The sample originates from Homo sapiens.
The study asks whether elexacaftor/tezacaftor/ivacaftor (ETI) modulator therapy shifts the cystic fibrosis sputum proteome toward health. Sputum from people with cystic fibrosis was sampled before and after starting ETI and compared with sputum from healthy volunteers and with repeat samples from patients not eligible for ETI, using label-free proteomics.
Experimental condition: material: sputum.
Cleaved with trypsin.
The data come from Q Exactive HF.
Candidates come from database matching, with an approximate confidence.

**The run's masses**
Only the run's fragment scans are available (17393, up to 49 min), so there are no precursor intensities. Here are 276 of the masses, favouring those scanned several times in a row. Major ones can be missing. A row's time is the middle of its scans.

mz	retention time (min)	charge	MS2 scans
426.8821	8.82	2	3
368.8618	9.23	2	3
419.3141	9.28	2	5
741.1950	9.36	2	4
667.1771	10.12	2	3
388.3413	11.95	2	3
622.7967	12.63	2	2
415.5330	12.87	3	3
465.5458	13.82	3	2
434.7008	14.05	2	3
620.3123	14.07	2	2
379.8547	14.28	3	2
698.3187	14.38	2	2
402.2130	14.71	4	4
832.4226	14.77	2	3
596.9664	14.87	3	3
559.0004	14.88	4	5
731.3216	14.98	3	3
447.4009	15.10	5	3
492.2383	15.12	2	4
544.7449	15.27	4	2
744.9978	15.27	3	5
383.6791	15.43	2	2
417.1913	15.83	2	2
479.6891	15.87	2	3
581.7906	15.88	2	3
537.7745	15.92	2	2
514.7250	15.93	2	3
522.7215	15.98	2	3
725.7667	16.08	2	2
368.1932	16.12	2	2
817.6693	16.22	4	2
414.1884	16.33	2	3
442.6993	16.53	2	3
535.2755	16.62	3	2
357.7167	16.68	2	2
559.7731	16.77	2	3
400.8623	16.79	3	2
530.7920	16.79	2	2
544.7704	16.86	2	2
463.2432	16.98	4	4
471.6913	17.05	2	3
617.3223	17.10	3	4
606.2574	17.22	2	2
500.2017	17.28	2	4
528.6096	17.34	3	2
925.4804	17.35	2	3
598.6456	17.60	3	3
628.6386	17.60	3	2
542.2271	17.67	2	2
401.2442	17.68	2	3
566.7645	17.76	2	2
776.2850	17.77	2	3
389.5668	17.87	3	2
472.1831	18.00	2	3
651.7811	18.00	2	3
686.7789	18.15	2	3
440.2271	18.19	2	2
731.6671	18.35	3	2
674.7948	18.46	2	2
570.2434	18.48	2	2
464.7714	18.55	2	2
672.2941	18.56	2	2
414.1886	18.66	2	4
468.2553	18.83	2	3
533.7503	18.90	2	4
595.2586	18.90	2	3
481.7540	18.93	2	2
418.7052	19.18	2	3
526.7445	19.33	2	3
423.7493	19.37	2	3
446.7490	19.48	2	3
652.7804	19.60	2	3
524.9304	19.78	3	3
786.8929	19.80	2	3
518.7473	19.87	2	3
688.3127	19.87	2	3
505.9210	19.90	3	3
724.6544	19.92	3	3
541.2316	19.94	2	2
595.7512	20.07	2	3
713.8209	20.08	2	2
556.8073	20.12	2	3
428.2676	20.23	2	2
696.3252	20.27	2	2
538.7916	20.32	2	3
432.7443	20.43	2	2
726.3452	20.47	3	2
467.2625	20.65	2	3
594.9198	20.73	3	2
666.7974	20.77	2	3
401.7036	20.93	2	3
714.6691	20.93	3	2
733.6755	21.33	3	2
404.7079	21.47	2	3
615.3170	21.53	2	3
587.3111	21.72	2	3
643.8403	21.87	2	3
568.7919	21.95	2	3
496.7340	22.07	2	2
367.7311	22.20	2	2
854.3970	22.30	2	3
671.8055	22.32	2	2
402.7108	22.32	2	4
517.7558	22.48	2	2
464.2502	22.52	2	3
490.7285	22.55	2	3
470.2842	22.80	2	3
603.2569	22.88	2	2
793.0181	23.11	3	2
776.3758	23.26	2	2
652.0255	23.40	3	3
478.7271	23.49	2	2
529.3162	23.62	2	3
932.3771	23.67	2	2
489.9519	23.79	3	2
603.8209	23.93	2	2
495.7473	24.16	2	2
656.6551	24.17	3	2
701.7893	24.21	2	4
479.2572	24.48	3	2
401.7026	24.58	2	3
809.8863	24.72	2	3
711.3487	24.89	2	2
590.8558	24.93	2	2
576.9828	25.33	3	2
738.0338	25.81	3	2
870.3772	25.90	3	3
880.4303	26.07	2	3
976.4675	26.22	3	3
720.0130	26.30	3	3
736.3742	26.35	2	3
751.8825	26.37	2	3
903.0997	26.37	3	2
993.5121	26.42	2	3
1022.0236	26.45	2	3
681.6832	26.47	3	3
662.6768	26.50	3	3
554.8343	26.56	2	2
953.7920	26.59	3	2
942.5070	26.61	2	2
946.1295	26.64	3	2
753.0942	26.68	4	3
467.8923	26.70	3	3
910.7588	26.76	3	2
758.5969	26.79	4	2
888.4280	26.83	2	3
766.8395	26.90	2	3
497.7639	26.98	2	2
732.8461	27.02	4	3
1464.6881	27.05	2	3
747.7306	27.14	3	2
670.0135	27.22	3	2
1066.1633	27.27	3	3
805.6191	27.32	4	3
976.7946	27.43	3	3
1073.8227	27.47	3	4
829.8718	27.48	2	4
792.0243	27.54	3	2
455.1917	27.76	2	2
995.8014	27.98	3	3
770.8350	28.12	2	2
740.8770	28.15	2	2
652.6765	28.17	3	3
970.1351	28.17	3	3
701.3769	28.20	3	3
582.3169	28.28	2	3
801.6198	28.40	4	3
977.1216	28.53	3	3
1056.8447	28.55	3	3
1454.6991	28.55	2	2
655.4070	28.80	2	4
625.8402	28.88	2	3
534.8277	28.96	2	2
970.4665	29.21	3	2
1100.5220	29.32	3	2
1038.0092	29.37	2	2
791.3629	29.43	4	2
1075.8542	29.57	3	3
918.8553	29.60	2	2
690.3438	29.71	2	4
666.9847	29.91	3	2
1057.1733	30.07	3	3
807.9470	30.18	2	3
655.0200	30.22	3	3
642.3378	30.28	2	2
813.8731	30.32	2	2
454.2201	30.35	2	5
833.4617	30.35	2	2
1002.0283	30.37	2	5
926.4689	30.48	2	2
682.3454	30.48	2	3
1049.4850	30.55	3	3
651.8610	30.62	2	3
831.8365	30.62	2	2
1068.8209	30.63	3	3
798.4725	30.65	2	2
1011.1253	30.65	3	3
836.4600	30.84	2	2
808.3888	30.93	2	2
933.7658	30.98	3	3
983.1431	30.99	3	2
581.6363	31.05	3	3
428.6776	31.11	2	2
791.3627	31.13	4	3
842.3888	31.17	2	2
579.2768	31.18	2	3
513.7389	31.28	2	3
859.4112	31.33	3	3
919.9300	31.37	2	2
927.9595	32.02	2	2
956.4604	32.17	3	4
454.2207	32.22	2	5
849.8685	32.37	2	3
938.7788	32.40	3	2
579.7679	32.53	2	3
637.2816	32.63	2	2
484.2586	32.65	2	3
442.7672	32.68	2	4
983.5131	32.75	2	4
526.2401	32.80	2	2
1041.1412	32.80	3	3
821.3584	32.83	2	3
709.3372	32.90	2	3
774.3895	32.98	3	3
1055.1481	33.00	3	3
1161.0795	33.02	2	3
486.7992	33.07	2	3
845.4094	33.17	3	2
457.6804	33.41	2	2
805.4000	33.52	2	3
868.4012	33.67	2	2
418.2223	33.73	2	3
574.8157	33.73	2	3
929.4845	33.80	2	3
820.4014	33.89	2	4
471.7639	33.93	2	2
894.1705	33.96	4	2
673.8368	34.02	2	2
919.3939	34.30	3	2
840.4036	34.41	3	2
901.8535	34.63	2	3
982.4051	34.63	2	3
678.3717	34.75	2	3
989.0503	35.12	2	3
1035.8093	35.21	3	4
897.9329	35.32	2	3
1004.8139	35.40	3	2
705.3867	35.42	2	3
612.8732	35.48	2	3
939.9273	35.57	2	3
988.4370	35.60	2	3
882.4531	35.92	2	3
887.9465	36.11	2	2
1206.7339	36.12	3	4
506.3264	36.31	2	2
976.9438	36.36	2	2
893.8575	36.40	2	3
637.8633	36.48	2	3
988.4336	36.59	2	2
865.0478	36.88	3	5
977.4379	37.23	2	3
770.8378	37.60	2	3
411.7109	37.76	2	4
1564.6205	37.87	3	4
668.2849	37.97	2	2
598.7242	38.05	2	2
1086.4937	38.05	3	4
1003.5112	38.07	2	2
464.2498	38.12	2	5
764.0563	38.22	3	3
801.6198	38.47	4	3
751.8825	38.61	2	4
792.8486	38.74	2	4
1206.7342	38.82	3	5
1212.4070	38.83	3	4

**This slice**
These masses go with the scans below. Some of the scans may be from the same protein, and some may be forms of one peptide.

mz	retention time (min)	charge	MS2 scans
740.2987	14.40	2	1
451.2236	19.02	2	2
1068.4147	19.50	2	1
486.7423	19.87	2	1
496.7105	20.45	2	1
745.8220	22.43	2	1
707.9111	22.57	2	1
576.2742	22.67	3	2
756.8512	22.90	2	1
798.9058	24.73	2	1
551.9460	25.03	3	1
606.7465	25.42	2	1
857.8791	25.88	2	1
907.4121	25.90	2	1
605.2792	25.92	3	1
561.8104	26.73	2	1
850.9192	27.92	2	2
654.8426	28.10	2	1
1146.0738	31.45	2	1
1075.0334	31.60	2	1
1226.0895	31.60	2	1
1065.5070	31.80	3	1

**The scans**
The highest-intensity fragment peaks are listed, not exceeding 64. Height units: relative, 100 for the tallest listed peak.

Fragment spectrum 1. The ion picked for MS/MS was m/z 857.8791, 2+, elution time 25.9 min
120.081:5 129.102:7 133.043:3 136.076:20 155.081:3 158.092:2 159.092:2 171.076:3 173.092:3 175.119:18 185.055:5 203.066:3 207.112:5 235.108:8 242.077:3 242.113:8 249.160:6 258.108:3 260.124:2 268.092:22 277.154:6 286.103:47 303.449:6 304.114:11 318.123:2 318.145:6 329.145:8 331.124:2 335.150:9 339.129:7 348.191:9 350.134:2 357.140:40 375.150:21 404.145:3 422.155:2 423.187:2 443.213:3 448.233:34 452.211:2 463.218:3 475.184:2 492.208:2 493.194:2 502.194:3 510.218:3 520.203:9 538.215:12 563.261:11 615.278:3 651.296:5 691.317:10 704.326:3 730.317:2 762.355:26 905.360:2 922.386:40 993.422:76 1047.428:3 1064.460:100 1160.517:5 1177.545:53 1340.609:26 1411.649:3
Proposed sequence: DSTAYLAAC(+57.02)AQDLC(+57.02)R [99%]
Ions assigned: C(cam) immonium at 133.043 | Y immonium at 136.076 | internal TA-H2O at 155.081 | y1-NH3 at 158.092 | internal TA at 173.092 | y1 at 175.119 | b2-H2O at 185.055 | b2 at 203.066 | internal AY-CO at 207.112 | internal AY at 235.108 | internal STA-H2O at 242.113 | internal YL-CO at 249.160 | internal STA at 260.124 | internal YL at 277.154 | b3-H2O at 286.103 | b3 at 304.114 | y2-NH3 at 318.123 | y2 at 335.150 | internal AYL at 348.191 | b4-H2O at 357.140 | b4 at 375.150 | internal STAY at 423.187 | y3 at 448.233 | a5 at 510.218 | b5-H2O at 520.203 | b5 at 538.215 | y4 at 563.261 | b6 at 651.296 | y5 at 691.317 | b7-H2O at 704.326 | y6 at 762.355 | y7-NH3 at 905.360 | y7 at 922.386 | y8 at 993.422 | y9-NH3 at 1047.428 | y9 at 1064.460 | y10-NH3 at 1160.517 | y10 at 1177.545 | y11 at 1340.609 | y12 at 1411.649

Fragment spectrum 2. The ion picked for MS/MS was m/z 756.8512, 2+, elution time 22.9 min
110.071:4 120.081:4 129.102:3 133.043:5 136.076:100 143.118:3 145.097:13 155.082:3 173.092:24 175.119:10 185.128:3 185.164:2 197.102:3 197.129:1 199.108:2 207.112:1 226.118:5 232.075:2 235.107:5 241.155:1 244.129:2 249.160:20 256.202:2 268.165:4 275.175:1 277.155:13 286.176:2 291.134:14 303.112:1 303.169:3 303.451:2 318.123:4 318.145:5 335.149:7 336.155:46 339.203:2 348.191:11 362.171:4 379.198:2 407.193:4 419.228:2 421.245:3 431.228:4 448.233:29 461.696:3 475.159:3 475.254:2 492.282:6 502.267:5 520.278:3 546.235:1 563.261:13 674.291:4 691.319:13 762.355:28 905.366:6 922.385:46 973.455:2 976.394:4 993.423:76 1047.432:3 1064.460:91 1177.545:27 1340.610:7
Relative to scan 1, this peptide measures about 202.06 Da lighter. Shared peaks include that scan's y4, y5, y6, y7, y8, y9, y10 and y11. Moved by the same mass: scan 1's b4 to 173.092 (b2 here), b5 to 336.155 (b3 here).
Proposed sequence: TAYLAAC(+57.02)AQDLC(+57.02)R [99%]
Ions assigned: C(cam) immonium at 133.043 | Y immonium at 136.076 | a2 at 145.097 | b2-H2O at 155.082 | b2 at 173.092 | y1 at 175.119 | internal LA at 185.128 | internal AY-CO at 207.112 | internal AC(+57.02) at 232.075 | internal AY at 235.107 | internal YL-CO at 249.160 | internal YL at 277.155 | internal AAC(+57.02) at 303.112 | y2-NH3 at 318.123 | b3-H2O at 318.145 | y2 at 335.149 | b3 at 336.155 | internal AYL at 348.191 | internal AYLA at 419.228 | b4-H2O at 431.228 | y3 at 448.233 | y7++ at 461.696 | internal C(+57.02)AQD at 475.159 | a5 at 492.282 | b5-H2O at 502.267 | b5 at 520.278 | y4-NH3 at 546.235 | y4 at 563.261 | y5-NH3 at 674.291 | y5 at 691.319 | y6 at 762.355 | y7-NH3 at 905.366 | y7 at 922.385 | y8-NH3 at 976.394 | y8 at 993.423 | y9-NH3 at 1047.432 | y9 at 1064.460 | y10 at 1177.545 | y11 at 1340.610

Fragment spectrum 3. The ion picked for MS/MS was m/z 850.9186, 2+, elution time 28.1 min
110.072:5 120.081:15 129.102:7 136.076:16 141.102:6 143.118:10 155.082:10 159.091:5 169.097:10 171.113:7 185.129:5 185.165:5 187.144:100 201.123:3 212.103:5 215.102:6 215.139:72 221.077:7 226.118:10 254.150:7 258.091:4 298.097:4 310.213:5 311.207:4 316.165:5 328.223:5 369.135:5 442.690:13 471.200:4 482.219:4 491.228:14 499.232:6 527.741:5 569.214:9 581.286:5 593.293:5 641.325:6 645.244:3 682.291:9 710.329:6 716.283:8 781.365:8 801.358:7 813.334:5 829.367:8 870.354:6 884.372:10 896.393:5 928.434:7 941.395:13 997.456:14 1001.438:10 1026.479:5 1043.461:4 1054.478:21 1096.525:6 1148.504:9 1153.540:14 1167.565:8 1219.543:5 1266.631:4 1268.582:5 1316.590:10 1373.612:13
Proposed sequence: TLLGPAFAEC(+57.02)HALVDS [99%]
Ions assigned: H immonium at 110.072 | F immonium at 120.081 | internal PA-CO at 141.102 | internal LG-CO at 143.118 | internal GP at 155.082 | internal PA at 169.097 | internal LG at 171.113 | internal AL at 185.129 | a2 at 187.144 | internal VD at 215.102 | b2 at 215.139 | y2 at 221.077 | internal GPA at 226.118 | internal C(+57.02)H at 298.097 | b3-H2O at 310.213 | internal PAF at 316.165 | b3 at 328.223 | internal C(+57.02)HA at 369.135 | internal C(+57.02)HAL at 482.219 | y6 at 641.325 | y7 at 801.358 | y9 at 1001.438 | y10 at 1148.504 | y11 at 1219.543 | y12 at 1316.590 | y13 at 1373.612

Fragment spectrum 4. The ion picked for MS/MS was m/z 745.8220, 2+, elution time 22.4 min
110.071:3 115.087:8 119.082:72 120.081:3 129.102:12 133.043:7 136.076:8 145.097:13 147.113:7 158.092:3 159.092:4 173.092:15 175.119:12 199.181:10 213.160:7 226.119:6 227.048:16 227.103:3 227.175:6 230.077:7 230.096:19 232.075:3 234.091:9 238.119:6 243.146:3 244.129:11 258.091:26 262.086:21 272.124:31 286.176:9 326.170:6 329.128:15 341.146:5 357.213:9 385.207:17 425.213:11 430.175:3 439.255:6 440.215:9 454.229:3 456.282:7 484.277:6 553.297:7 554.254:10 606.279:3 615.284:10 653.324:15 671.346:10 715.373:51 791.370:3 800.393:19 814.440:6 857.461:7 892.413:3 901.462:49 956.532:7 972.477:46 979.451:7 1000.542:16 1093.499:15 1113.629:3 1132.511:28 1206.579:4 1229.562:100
Proposed sequence: TC(+57.02)PC(+57.02)ATFVEYSR [99%]
Ions assigned: F immonium at 120.081 | C(cam) immonium at 133.043 | Y immonium at 136.076 | y1-NH3 at 158.092 | y1 at 175.119 | a2 at 234.091 | b2 at 262.086 | internal PC(+57.02)A at 329.128 | y3 at 425.213 | internal PC(+57.02)AT at 430.175 | y4 at 554.254 | y10-H2O++ at 606.279 | y10++ at 615.284 | y5 at 653.324 | y6 at 800.393 | y8 at 972.477 | y9 at 1132.511 | y10 at 1229.562

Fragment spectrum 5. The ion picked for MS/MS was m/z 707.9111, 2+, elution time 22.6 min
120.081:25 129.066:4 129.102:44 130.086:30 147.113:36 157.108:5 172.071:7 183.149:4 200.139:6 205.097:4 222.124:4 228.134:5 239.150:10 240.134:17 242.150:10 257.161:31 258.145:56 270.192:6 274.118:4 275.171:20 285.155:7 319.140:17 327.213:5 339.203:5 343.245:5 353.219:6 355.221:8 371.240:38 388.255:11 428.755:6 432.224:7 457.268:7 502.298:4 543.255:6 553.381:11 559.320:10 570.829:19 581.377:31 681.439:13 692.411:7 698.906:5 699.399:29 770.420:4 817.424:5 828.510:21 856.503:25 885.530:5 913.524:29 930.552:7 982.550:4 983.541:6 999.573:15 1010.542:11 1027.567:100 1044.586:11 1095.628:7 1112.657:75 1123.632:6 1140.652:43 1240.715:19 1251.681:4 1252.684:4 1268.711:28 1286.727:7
Proposed sequence: RLTPLQFGNLQK [99%]
Ions assigned: F immonium at 120.081 | y1-H2O at 129.102 | y1-NH3 at 130.086 | y1 at 147.113 | internal GN at 172.071 | internal NL-CO at 200.139 | internal FG at 205.097 | internal NL at 228.134 | internal LQ at 242.150 | y2-H2O at 257.161 | y2-NH3 at 258.145 | b2 at 270.192 | y2 at 275.171 | internal GNL at 285.155 | internal FGN at 319.140 | internal PLQ at 339.203 | a3 at 343.245 | b6++ at 355.221 | b3 at 371.240 | y3 at 388.255 | b7++ at 428.755 | internal FGNL at 432.224 | b8++ at 457.268 | y4 at 502.298 | a5 at 553.381 | y5 at 559.320 | b10++ at 570.829 | b5 at 581.377 | b6-NH3 at 692.411 | prec-H2O++ at 698.906 | prec-NH3++ at 699.399 | y7-NH3 at 817.424 | a7 at 828.510 | b7 at 856.503 | a8 at 885.530 | b8 at 913.524 | a9 at 999.573 | b9-NH3 at 1010.542 | b9 at 1027.567 | y9 at 1044.586 | a10 at 1112.657 | b10-NH3 at 1123.632 | b10 at 1140.652 | y11-H2O at 1240.715 | b11-NH3 at 1251.681 | b11-NH3 M+1 at 1252.684 | b11 at 1268.711

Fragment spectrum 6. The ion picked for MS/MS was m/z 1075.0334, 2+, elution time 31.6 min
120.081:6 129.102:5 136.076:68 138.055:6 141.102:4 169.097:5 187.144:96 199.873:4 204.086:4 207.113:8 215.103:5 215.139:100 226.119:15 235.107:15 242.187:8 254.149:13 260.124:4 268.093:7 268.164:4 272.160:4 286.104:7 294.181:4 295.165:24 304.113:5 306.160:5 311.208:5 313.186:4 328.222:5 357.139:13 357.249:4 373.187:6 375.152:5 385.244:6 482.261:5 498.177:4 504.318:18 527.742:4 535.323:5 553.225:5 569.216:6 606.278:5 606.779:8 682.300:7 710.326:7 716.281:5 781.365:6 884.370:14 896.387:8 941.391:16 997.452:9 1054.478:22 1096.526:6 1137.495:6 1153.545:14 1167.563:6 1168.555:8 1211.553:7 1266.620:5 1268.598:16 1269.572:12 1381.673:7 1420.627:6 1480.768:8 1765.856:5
Proposed sequence: TLLGPAFAEC(+57.02)HALVDSTAYL [90%]
Ions assigned: F immonium at 120.081 | Y immonium at 136.076 | internal PA-CO at 141.102 | internal PA at 169.097 | a2 at 187.144 | internal AY-CO at 207.113 | internal VD at 215.103 | b2 at 215.139 | internal GPA at 226.119 | internal AY at 235.107 | internal STA at 260.124 | internal LGP at 268.164 | internal DST-H2O at 286.104 | y2 at 295.165 | internal DST at 304.113 | b3 at 328.222 | a4 at 357.249 | internal GPAF at 373.187 | internal DSTA at 375.152 | b4 at 385.244 | internal AEC(+57.02)H at 498.177 | b6-H2O at 535.323 | b12 at 1268.598 | b14 at 1480.768 | b17-H2O at 1765.856

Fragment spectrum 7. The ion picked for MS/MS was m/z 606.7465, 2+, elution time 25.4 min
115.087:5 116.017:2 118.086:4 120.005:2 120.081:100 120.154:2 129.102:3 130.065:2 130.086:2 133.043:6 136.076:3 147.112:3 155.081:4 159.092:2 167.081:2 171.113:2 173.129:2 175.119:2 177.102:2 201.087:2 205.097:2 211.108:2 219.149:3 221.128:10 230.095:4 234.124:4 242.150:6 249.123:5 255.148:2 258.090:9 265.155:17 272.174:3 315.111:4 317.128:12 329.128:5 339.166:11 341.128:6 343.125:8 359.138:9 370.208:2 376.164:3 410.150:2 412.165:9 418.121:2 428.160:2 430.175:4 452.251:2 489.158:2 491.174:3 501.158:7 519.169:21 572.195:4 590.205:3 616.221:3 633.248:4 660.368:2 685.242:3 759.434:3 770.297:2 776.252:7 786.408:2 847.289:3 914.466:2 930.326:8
Proposed sequence: C(+57.02)PTC(+57.02)PC(+57.02)ATFV [99%]
Ions assigned: y1 at 118.086 | F immonium at 120.081 | a1 at 133.043 | internal TF-CO at 221.128 | a2 at 230.095 | internal TF at 249.123 | b2 at 258.090 | y2 at 265.155 | internal PC(+57.02)A at 329.128 | b3-H2O at 341.128 | b3 at 359.138 | internal C(+57.02)PC(+57.02) at 418.121 | internal PC(+57.02)AT at 430.175 | internal C(+57.02)PC(+57.02)A at 489.158 | a4 at 491.174 | b4-H2O at 501.158 | b4 at 519.169 | b5 at 616.221 | b6 at 776.252 | b7 at 847.289 | b8-H2O at 930.326

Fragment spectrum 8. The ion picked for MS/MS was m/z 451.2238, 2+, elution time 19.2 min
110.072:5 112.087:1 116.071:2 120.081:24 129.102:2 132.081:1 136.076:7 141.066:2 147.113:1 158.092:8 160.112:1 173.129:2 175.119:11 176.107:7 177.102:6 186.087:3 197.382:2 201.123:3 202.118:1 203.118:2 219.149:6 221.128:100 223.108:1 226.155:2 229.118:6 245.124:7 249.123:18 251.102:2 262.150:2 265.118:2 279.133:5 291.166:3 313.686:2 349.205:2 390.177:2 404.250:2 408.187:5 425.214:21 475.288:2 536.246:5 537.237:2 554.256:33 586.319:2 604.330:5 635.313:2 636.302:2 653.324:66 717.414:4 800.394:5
Relative to scan 4, the neutral mass is about 589.20 Da lighter. Shared peaks include that scan's y1, y3, y4, y5 and y6.
Proposed sequence: TFVEYSR [99%]
Ions assigned: R-NH3 immonium at 112.087 | F immonium at 120.081 | Y immonium at 136.076 | y1-NH3 at 158.092 | y1 at 175.119 | internal VE-CO at 201.123 | a2 at 221.128 | internal YS-CO at 223.108 | internal VE at 229.118 | y2-NH3 at 245.124 | b2 at 249.123 | internal YS at 251.102 | y2 at 262.150 | y3-NH3 at 408.187 | y3 at 425.214 | y4-H2O at 536.246 | y4 at 554.256 | y5-H2O at 635.313 | y5-NH3 at 636.302 | y5 at 653.324 | y6 at 800.394

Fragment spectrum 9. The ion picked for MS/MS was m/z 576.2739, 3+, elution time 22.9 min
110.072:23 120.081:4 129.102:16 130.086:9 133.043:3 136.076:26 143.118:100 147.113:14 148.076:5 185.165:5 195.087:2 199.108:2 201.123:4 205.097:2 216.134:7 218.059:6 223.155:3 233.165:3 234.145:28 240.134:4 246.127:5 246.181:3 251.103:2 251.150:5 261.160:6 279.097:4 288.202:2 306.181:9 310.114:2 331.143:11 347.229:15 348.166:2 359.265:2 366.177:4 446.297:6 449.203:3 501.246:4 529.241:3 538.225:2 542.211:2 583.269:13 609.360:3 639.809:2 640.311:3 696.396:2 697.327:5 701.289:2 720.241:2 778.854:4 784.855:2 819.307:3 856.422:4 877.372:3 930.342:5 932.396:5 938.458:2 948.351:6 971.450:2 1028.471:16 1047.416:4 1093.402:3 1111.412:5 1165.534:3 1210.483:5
Proposed sequence: (+57.02)-LYDLHGDC(+57.02)SYVLSK [85%]
Ions assigned: H immonium at 110.072 | y1-H2O at 129.102 | y1-NH3 at 130.086 | C(cam) immonium at 133.043 | Y immonium at 136.076 | a1 at 143.118 | y1 at 147.113 | internal HG at 195.087 | internal LS at 201.123 | y2-H2O at 216.134 | internal LH-CO at 223.155 | y2 at 234.145 | internal SY at 251.103 | internal LH at 251.150 | internal YD at 279.097 | a2 at 306.181 | internal HGD at 310.114 | y3 at 347.229 | internal DLH at 366.177 | y4 at 446.297 | b3 at 449.203 | internal YDLH at 529.241 | y10++ at 583.269 | y5 at 609.360 | y11++ at 639.809 | y11++ M+1 at 640.311 | y6 at 696.396 | y12++ at 697.327 | y13++ at 778.854 | y7 at 856.422 | y8 at 971.450 | y9 at 1028.471 | y10 at 1165.534

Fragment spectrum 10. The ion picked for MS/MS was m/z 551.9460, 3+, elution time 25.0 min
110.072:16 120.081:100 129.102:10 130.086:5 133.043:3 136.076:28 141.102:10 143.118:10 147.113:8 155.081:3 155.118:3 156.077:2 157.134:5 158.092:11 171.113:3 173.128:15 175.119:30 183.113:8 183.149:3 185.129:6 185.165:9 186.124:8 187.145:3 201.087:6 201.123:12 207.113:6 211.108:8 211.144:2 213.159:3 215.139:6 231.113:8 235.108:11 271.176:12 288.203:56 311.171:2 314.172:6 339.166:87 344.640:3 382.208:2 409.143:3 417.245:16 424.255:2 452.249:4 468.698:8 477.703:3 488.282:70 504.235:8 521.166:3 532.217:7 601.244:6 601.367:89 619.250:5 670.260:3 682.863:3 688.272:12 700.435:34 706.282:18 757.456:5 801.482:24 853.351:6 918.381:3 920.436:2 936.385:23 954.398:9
Proposed sequence: (+57.02)-KC(+57.02)ADSSFTVLAELR [85%]
Ions assigned: F immonium at 120.081 | C(cam) immonium at 133.043 | internal LA-CO at 157.134 | y1-NH3 at 158.092 | internal TV-CO at 173.128 | y1 at 175.119 | internal TV-H2O at 183.113 | internal LA at 185.129 | internal VL-CO at 185.165 | b1 at 186.124 | internal AE at 201.087 | internal TV at 201.123 | internal SF-CO at 207.113 | internal VL at 213.159 | internal SF at 235.108 | y2-NH3 at 271.176 | y2 at 288.203 | internal LAE at 314.172 | b6-H2O++ at 344.640 | y3 at 417.245 | b8-H2O++ at 468.698 | b8++ at 477.703 | y4 at 488.282 | b4 at 532.217 | b5-H2O at 601.244 | y5 at 601.367 | b5 at 619.250 | b6-H2O at 688.272 | y6 at 700.435 | b6 at 706.282 | y7 at 801.482 | b7 at 853.351 | b8-H2O at 936.385 | b8 at 954.398

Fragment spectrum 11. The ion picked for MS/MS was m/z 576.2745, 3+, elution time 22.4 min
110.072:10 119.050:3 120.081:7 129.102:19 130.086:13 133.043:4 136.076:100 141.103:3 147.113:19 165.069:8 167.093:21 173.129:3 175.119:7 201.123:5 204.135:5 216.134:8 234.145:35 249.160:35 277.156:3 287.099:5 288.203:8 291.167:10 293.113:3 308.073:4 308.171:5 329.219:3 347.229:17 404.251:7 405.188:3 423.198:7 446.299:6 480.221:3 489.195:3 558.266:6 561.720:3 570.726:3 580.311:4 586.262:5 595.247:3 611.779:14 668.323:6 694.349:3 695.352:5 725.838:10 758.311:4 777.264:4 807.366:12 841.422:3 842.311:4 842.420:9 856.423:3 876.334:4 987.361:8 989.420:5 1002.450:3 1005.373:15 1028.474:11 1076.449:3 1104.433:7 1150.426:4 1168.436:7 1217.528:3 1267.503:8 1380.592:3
Same precursor as scan 9 and at about the same time. A modification may sit on another residue here, which would move the fragments between the two sites. Shared peaks include scan 9's y1, y2, y3, y4, y7 and y9.
Proposed sequence: LYDLH(+57.02)GDC(+57.02)SYVLSK [70%]
Ions assigned: H immonium at 110.072 | y1-H2O at 129.102 | y1-NH3 at 130.086 | C(cam) immonium at 133.043 | Y immonium at 136.076 | y1 at 147.113 | internal LS-CO at 173.129 | internal LS at 201.123 | y2-H2O at 216.134 | y2 at 234.145 | a2 at 249.160 | b2 at 277.156 | internal LH(+57.02) at 308.171 | y3-H2O at 329.219 | y3 at 347.229 | internal DLH(+57.02) at 423.198 | y4 at 446.299 | internal DLH(+57.02)G at 480.221 | internal YDLH(+57.02) at 586.262 | y10++ at 611.779 | y11++ at 668.323 | y12++ at 725.838 | y13++ at 807.366 | y7 at 856.423 | y9 at 1028.474 | b11 at 1380.592

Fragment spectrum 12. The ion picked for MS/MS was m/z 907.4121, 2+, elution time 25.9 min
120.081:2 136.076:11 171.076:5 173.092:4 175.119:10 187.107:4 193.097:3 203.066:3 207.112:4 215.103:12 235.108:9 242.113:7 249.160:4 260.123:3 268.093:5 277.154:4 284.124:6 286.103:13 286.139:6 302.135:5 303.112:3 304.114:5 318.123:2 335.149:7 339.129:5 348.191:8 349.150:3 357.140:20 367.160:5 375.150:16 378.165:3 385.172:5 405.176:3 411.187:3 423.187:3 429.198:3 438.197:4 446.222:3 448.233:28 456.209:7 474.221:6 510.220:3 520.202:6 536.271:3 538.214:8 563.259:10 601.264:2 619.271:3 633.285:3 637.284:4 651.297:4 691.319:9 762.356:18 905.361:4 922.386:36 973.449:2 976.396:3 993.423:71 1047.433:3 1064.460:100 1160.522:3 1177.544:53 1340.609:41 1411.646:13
Against scan 1, the neutral mass is about 99.07 Da heavier. Recurring here: that scan's y5, y6, y7, y8, y9, y10, y11 and y12. Shifted by that mass: scan 1's b2 to 302.135 (b3 here), b4 to 474.221 (b5 here), b5 to 637.284 (b6 here).
Proposed sequence: VDSTAYLAAC(+57.02)AQDLC(+57.02)R [99%]
Ions assigned: Y immonium at 136.076 | internal TA at 173.092 | y1 at 175.119 | a2 at 187.107 | internal DS at 203.066 | internal AY-CO at 207.112 | b2 at 215.103 | internal AY at 235.108 | internal STA-H2O at 242.113 | internal YL-CO at 249.160 | internal STA at 260.123 | internal YL at 277.154 | b3-H2O at 284.124 | internal DST-H2O at 286.103 | b3 at 302.135 | internal AAC(+57.02) at 303.112 | internal DST at 304.114 | y2-NH3 at 318.123 | y2 at 335.149 | internal AYL at 348.191 | internal DSTA at 375.150 | b4-H2O at 385.172 | internal STAY at 423.187 | a5 at 446.222 | y3 at 448.233 | b5-H2O at 456.209 | b5 at 474.221 | y4 at 563.259 | b6-H2O at 619.271 | b6 at 637.284 | y5 at 691.319 | y6 at 762.356 | y7-NH3 at 905.361 | y7 at 922.386 | y8-NH3 at 976.396 | y8 at 993.423 | y9-NH3 at 1047.433 | y9 at 1064.460 | y10-NH3 at 1160.522 | y10 at 1177.544 | y11 at 1340.609 | y12 at 1411.646

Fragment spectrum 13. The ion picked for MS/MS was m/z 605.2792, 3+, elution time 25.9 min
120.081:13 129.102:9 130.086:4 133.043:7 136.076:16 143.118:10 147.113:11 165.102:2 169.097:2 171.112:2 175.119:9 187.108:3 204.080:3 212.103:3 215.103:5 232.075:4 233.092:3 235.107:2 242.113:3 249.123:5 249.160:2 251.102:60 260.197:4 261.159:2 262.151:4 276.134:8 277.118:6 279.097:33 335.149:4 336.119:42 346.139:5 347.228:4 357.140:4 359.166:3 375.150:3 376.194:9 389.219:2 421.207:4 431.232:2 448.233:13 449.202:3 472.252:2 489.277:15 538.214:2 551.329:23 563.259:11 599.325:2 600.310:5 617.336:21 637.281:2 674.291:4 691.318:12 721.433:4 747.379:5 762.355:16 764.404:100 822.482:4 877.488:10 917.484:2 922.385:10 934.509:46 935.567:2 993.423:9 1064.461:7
The same neutral mass as scan 12, at another charge and at about the same time. Shared peaks include scan 12's y2, y3, y4, y5, y6, y7, y8 and y9.
Proposed sequence: VDSTAYLAAC(+57.02)AQDLC(+57.02)R [99%]
Ions assigned: C(cam) immonium at 133.043 | Y immonium at 136.076 | y1 at 175.119 | a2 at 187.108 | b2 at 215.103 | y2 at 335.149 | y3 at 448.233 | y4 at 563.259 | b6 at 637.281 | y5-NH3 at 674.291 | y5 at 691.318 | y6 at 762.355 | y7 at 922.385 | y8 at 993.423 | y9 at 1064.461

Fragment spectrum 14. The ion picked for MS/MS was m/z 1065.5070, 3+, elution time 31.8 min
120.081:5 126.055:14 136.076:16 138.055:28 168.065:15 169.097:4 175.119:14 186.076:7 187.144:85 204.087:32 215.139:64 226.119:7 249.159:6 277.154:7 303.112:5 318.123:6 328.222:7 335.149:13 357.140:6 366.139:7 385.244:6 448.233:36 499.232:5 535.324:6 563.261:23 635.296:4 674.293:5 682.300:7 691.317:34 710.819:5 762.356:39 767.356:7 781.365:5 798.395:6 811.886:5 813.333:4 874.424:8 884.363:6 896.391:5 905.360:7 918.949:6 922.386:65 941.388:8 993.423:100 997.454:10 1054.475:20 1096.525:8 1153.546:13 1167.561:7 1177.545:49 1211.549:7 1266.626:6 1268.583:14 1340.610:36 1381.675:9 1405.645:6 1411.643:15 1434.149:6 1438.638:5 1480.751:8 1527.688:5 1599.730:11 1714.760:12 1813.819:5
Compared with scan 6, this peptide measures about 1045.45 Da heavier. Shared peaks include that scan's b2, b3, b4 and b14. Shifted by that mass: scan 6's y2 to 1340.610 (y11 here).
Proposed sequence: TLLGPAFAEC(+57.02)HALVDSTAYLAAC(+57.02)AQDLC(+57.02)R [99%]
Ions assigned: F immonium at 120.081 | Y immonium at 136.076 | internal PA at 169.097 | y1 at 175.119 | a2 at 187.144 | b2 at 215.139 | internal GPA at 226.119 | internal YL-CO at 249.159 | internal YL at 277.154 | internal AAC(+57.02) at 303.112 | y2-NH3 at 318.123 | b3 at 328.222 | y2 at 335.149 | b4 at 385.244 | y3 at 448.233 | b6-H2O at 535.324 | y4 at 563.261 | y5-NH3 at 674.293 | y5 at 691.317 | y6 at 762.356 | b15++ at 798.395 | y7-NH3 at 905.360 | b18-H2O++ at 918.949 | y7 at 922.386 | y8 at 993.423 | y10 at 1177.545 | y11 at 1340.610 | y25++ at 1405.645 | y12 at 1411.643 | y26++ at 1434.149 | b14 at 1480.751 | y14 at 1599.730 | y15 at 1714.760 | y16 at 1813.819

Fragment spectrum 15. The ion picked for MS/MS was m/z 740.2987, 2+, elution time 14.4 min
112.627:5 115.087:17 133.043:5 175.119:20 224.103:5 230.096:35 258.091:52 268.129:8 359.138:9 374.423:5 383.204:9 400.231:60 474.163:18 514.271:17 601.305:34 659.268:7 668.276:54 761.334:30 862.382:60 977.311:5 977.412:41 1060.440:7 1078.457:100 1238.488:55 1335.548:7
Proposed sequence: GSPC(+57.02)TDTC(+57.02)SNPQR [99%]
Ions assigned: C(cam) immonium at 133.043 | y1 at 175.119 | b3-H2O at 224.103 | internal PC(+57.02)-CO at 230.096 | internal PC(+57.02) at 258.091 | internal PC(+57.02)T at 359.138 | y3-NH3 at 383.204 | y3 at 400.231 | internal PC(+57.02)TD at 474.163 | y4 at 514.271 | y5 at 601.305 | y11-H2O++ at 659.268 | y11++ at 668.276 | y6 at 761.334 | y7 at 862.382 | y8 at 977.412 | y9-H2O at 1060.440 | y9 at 1078.457 | y10 at 1238.488 | y11 at 1335.548

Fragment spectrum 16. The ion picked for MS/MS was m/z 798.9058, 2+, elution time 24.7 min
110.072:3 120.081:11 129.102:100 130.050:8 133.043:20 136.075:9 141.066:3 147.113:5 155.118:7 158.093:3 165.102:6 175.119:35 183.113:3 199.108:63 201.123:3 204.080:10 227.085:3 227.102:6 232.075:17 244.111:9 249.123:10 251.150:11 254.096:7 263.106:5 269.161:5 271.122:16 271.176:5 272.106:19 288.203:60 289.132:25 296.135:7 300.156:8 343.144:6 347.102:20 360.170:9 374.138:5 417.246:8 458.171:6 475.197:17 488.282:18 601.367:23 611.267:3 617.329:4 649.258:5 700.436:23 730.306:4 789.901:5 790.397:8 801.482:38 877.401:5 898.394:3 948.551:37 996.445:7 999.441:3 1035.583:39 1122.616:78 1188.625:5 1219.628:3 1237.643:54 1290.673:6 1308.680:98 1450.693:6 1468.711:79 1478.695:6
Against scan 10, this peptide measures about 57.02 Da lighter. The peaks in common include that scan's y1, y2, y3, y4, y5, y6 and y7. Shifted by that mass: scan 10's b4 to 475.197, b6 to 649.258.
Proposed sequence: KC(+57.02)ADSSFTVLAELR [99%]
Ions assigned: F immonium at 120.081 | C(cam) immonium at 133.043 | y1-NH3 at 158.093 | y1 at 175.119 | internal TV-H2O at 183.113 | internal TV at 201.123 | internal C(+57.02)A-CO at 204.080 | internal C(+57.02)A at 232.075 | internal FT at 249.123 | b2-H2O at 271.122 | y2-NH3 at 271.176 | b2-NH3 at 272.106 | y2 at 288.203 | b2 at 289.132 | b3-NH3 at 343.144 | internal C(+57.02)AD at 347.102 | b3 at 360.170 | y3 at 417.246 | b4-NH3 at 458.171 | b4 at 475.197 | y4 at 488.282 | y5 at 601.367 | b6 at 649.258 | y6 at 700.436 | prec-H2O++ at 789.901 | prec-NH3++ at 790.397 | y7 at 801.482 | y8 at 948.551 | b9 at 996.445 | y9 at 1035.583 | y10 at 1122.616 | y11-H2O at 1219.628 | y11 at 1237.643 | y12-H2O at 1290.673 | y12 at 1308.680 | y13-H2O at 1450.693 | y13 at 1468.711

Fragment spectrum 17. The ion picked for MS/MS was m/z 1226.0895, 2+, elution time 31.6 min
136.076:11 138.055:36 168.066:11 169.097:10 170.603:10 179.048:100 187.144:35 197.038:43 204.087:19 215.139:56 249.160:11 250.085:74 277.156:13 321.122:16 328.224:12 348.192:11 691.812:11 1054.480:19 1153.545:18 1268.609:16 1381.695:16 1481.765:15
Relative to scan 6, the neutral mass is about 302.11 Da heavier. Shared peaks include that scan's b2, b3 and b12.
Proposed sequence: TLLGPAFAEC(+57.02)HALVDSTAYLAAC(+57.02) [90%]
Ions assigned: Y immonium at 136.076 | internal PA at 169.097 | y1 at 179.048 | a2 at 187.144 | b2 at 215.139 | internal YL-CO at 249.160 | y2 at 250.085 | internal YL at 277.156 | y3 at 321.122 | b3 at 328.224 | internal AYL at 348.192 | b12 at 1268.609 | b13 at 1381.695

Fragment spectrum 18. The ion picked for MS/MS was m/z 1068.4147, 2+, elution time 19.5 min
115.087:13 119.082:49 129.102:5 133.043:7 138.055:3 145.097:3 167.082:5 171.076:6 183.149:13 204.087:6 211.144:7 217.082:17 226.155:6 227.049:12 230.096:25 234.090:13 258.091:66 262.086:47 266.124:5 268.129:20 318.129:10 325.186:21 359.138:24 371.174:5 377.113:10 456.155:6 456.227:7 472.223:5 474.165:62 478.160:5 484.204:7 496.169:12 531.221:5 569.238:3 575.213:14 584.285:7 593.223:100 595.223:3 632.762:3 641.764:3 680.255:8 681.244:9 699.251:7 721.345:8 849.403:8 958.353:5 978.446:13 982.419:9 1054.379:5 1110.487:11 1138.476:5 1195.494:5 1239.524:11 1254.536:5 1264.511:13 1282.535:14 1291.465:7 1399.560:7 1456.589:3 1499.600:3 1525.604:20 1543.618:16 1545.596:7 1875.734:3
Proposed sequence: TC(+57.02)PLNMQHQEC(+57.02)GSPC(+57.02)TDT [99%]
Ions assigned: C(cam) immonium at 133.043 | internal PL-CO at 183.149 | internal PL at 211.144 | y2-H2O at 217.082 | internal C(+57.02)P-CO at 230.096 | a2 at 234.090 | internal C(+57.02)P at 258.091 | b2 at 262.086 | internal QH at 266.124 | y3-H2O at 318.129 | internal PLN at 325.186 | b3 at 359.138 | internal C(+57.02)PL at 371.174 | internal C(+57.02)TD at 377.113 | internal PLNM at 456.227 | b4 at 472.223 | internal PC(+57.02)TD at 474.165 | y4-H2O at 478.160 | y4 at 496.169 | b5-NH3 at 569.238 | y5-H2O at 575.213 | internal PLNMQ at 584.285 | y5 at 593.223 | y6 at 680.255 | internal PLNMQH at 721.345 | b8 at 982.419 | b9 at 1110.487 | b10 at 1239.524 | y11 at 1291.465 | b11 at 1399.560 | b12 at 1456.589 | b13-H2O at 1525.604 | b13 at 1543.618

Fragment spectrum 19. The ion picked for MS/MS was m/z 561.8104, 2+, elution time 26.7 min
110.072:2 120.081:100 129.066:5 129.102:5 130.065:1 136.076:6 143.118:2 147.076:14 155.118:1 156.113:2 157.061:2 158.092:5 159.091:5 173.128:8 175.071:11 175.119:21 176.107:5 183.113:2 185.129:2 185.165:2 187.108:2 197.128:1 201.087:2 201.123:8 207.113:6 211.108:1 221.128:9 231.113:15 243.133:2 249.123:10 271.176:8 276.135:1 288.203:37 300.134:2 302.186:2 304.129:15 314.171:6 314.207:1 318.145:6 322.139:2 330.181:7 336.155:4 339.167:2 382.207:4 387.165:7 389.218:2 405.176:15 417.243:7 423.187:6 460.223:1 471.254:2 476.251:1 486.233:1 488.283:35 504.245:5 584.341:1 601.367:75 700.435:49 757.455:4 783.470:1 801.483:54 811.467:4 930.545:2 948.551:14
Relative to scan 16, the neutral mass is about 474.19 Da lighter. Shared peaks include that scan's y1, y2, y3, y4, y5, y6, y7 and y8. Shifted by that mass: that scan's b6 to 175.071 (b2 here).
Proposed sequence: SSFTVLAELR [99%]
Ions assigned: F immonium at 120.081 | a2 at 147.076 | b2-H2O at 157.061 | y1-NH3 at 158.092 | internal TV-CO at 173.128 | b2 at 175.071 | y1 at 175.119 | internal TV-H2O at 183.113 | internal LA at 185.129 | internal AE at 201.087 | internal TV at 201.123 | internal FT-CO at 221.128 | internal FT-H2O at 231.113 | internal EL at 243.133 | internal FT at 249.123 | y2-NH3 at 271.176 | y2 at 288.203 | b3-H2O at 304.129 | internal LAE at 314.171 | internal TVL at 314.207 | internal SFT-H2O at 318.145 | b3 at 322.139 | internal SFT at 336.155 | b4-H2O at 405.176 | y3 at 417.243 | b4 at 423.187 | y4-NH3 at 471.254 | y4 at 488.283 | b5-H2O at 504.245 | y5-NH3 at 584.341 | y5 at 601.367 | y6 at 700.435 | y7-H2O at 783.470 | y7 at 801.483 | y8-H2O at 930.545 | y8 at 948.551

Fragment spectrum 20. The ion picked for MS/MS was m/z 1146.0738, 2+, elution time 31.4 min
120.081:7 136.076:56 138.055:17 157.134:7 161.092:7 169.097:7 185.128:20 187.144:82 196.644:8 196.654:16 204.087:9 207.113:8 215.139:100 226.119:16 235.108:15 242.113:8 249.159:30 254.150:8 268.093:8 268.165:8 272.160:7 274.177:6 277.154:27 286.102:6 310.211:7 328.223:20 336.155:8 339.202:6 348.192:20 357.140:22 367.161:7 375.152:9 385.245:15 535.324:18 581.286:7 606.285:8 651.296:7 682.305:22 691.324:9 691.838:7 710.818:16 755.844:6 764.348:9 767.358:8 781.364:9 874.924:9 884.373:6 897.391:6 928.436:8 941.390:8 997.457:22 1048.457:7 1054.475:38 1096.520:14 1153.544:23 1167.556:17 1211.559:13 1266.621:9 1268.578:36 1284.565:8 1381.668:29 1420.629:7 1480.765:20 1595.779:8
Against scan 6, the neutral mass is about 142.08 Da heavier. Recurring here: scan 6's b2, b3, b4 and b14.
Proposed sequence: TLLGPAFAEC(+57.02)HALVDSTAYLAA [85%]
Ions assigned: F immonium at 120.081 | Y immonium at 136.076 | y2 at 161.092 | a2 at 187.144 | b2 at 215.139 | internal GPA at 226.119 | internal LGP at 268.165 | y3 at 274.177 | b3-H2O at 310.211 | b3 at 328.223 | internal TAY at 336.155 | internal LGPA at 339.202 | internal AYL at 348.192 | internal DSTA at 375.152 | b4 at 385.245 | b6-H2O at 535.324 | b14 at 1480.765 | b15 at 1595.779

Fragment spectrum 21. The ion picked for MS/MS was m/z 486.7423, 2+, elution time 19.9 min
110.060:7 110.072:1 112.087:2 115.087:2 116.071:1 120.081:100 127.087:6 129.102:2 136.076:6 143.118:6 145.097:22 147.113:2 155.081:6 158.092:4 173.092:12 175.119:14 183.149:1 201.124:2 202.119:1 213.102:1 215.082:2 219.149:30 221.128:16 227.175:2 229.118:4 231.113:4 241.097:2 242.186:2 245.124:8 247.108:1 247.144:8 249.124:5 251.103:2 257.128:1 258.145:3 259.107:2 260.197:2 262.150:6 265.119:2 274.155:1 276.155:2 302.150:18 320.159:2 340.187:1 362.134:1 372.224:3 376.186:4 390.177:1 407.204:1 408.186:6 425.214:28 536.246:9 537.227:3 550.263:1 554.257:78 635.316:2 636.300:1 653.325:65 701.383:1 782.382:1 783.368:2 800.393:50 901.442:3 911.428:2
Relative to scan 8, this peptide measures about 71.04 Da heavier. Recurring here: that scan's y1, y2, y3, y4, y5 and y6. Shifted by that mass: that scan's b2 to 320.159 (b3 here).
Proposed sequence: ATFVEYSR [99%]
Ions assigned: R-NH3 immonium at 112.087 | F immonium at 120.081 | Y immonium at 136.076 | a2 at 145.097 | b2-H2O at 155.081 | y1-NH3 at 158.092 | b2 at 173.092 | y1 at 175.119 | internal VE-CO at 201.124 | internal FV-CO at 219.149 | internal TF-CO at 221.128 | internal VE at 229.118 | internal TF-H2O at 231.113 | y2-NH3 at 245.124 | internal FV at 247.144 | internal TF at 249.124 | internal YS at 251.103 | y2 at 262.150 | b3-H2O at 302.150 | b3 at 320.159 | internal FVE at 376.186 | y3-H2O at 407.204 | y3-NH3 at 408.186 | y3 at 425.214 | y4-H2O at 536.246 | y4-NH3 at 537.227 | y4 at 554.257 | y5-H2O at 635.316 | y5-NH3 at 636.300 | y5 at 653.325 | y6-H2O at 782.382 | y6-NH3 at 783.368 | y6 at 800.393 | y7 at 901.442

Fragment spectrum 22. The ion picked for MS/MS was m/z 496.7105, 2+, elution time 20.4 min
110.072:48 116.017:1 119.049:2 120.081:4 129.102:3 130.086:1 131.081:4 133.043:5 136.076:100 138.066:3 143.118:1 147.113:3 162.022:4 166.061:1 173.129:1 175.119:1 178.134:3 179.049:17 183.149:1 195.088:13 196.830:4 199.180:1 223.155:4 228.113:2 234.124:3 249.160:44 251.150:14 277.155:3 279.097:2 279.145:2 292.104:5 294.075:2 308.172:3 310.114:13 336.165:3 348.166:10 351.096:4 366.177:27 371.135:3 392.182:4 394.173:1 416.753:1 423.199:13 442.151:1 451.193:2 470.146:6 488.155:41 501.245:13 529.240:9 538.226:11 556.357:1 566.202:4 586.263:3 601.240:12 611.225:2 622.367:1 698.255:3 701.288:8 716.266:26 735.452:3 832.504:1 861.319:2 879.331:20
Proposed sequence: LYDLHGDC(+57.02) [99%]
Ions assigned: H immonium at 110.072 | C(cam) immonium at 133.043 | Y immonium at 136.076 | y1 at 179.049 | internal HG at 195.088 | internal LH-CO at 223.155 | a2 at 249.160 | internal LH at 251.150 | b2 at 277.155 | internal YD at 279.097 | y2 at 294.075 | internal LHG at 308.172 | internal HGD at 310.114 | y3 at 351.096 | internal DLH at 366.177 | b3 at 392.182 | internal DLHG at 423.199 | y4-H2O at 470.146 | y4 at 488.155 | internal YDLH at 529.240 | y5 at 601.240 | y6-H2O at 698.255 | y6 at 716.266 | y7-H2O at 861.319 | y7 at 879.331

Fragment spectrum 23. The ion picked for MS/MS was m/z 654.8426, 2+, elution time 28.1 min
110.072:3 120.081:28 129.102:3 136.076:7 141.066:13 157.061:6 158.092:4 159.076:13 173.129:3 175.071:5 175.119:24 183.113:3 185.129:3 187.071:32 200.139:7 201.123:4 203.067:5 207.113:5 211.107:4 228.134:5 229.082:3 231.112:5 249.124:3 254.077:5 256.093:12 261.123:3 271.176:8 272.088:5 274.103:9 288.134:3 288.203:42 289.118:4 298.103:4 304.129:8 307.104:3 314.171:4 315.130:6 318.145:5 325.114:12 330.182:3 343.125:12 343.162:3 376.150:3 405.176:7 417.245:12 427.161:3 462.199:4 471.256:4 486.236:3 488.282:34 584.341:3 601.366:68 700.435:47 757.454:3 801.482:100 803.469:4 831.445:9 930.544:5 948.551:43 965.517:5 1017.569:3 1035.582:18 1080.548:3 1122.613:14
Compared with scan 19, this peptide measures about 186.06 Da heavier. Recurring here: that scan's y1, y2, y3, y4, y5, y6, y7 and y8.
Proposed sequence: ADSSFTVLAELR [99%]
Ions assigned: F immonium at 120.081 | internal SS-H2O at 157.061 | y1-NH3 at 158.092 | a2 at 159.076 | internal TV-CO at 173.129 | internal SS at 175.071 | y1 at 175.119 | internal TV-H2O at 183.113 | internal LA at 185.129 | b2 at 187.071 | internal TV at 201.123 | internal DS at 203.067 | internal FT-H2O at 231.112 | internal FT at 249.124 | b3-H2O at 256.093 | y2-NH3 at 271.176 | b3 at 274.103 | y2 at 288.203 | internal LAE at 314.171 | b4-H2O at 343.125 | y3 at 417.245 | y4-NH3 at 471.256 | y4 at 488.282 | y5-NH3 at 584.341 | y5 at 601.366 | y6 at 700.435 | y7 at 801.482 | y8-H2O at 930.544 | y8 at 948.551 | y9-H2O at 1017.569 | y9 at 1035.582 | y10 at 1122.613

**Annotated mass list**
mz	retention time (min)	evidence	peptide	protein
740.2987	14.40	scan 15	GSPC(+57.02)TDTC(+57.02)SNPQR	MUC5B
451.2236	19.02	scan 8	TFVEYSR	MUC5B
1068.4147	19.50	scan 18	TC(+57.02)PLNMQHQEC(+57.02)GSPC(+57.02)TDT	MUC5B
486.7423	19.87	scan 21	ATFVEYSR	MUC5B
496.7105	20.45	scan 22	LYDLHGDC(+57.02)	MUC5B
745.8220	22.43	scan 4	TC(+57.02)PC(+57.02)ATFVEYSR	MUC5B
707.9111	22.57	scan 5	RLTPLQFGNLQK	MUC5B
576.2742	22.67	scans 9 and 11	(+57.02)-LYDLHGDC(+57.02)SYVLSK	MUC5B
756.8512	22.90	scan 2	TAYLAAC(+57.02)AQDLC(+57.02)R	MUC5B
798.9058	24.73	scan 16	KC(+57.02)ADSSFTVLAELR	MUC5B
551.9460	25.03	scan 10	(+57.02)-KC(+57.02)ADSSFTVLAELR	MUC5B
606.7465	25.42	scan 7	C(+57.02)PTC(+57.02)PC(+57.02)ATFV	MUC5B
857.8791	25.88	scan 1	DSTAYLAAC(+57.02)AQDLC(+57.02)R	MUC5B
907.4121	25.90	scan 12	VDSTAYLAAC(+57.02)AQDLC(+57.02)R	MUC5B
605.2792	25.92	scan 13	VDSTAYLAAC(+57.02)AQDLC(+57.02)R	MUC5B
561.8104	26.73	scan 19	SSFTVLAELR	MUC5B
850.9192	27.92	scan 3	TLLGPAFAEC(+57.02)HALVDS	MUC5B
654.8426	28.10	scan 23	ADSSFTVLAELR	MUC5B
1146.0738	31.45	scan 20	TLLGPAFAEC(+57.02)HALVDSTAYLAA	MUC5B
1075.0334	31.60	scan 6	TLLGPAFAEC(+57.02)HALVDSTAYL	MUC5B
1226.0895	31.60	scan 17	TLLGPAFAEC(+57.02)HALVDSTAYLAAC(+57.02)	MUC5B
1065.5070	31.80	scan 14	TLLGPAFAEC(+57.02)HALVDSTAYLAAC(+57.02)AQDLC(+57.02)R	MUC5B

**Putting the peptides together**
- Scans 1, 2, 3, 4, 5, 6, 7, 8, 9, 10, 12, 13, 14, 15, 16, 17, 18, 19, 20, 21, 22 and 23: 20 peptides of Mucin-5B (MUC5B, Q9HC84). These scans cover residues 225-236, 265-307, 328-351 and 440-467 of its 5762 residues. Scan 11 may belong here too.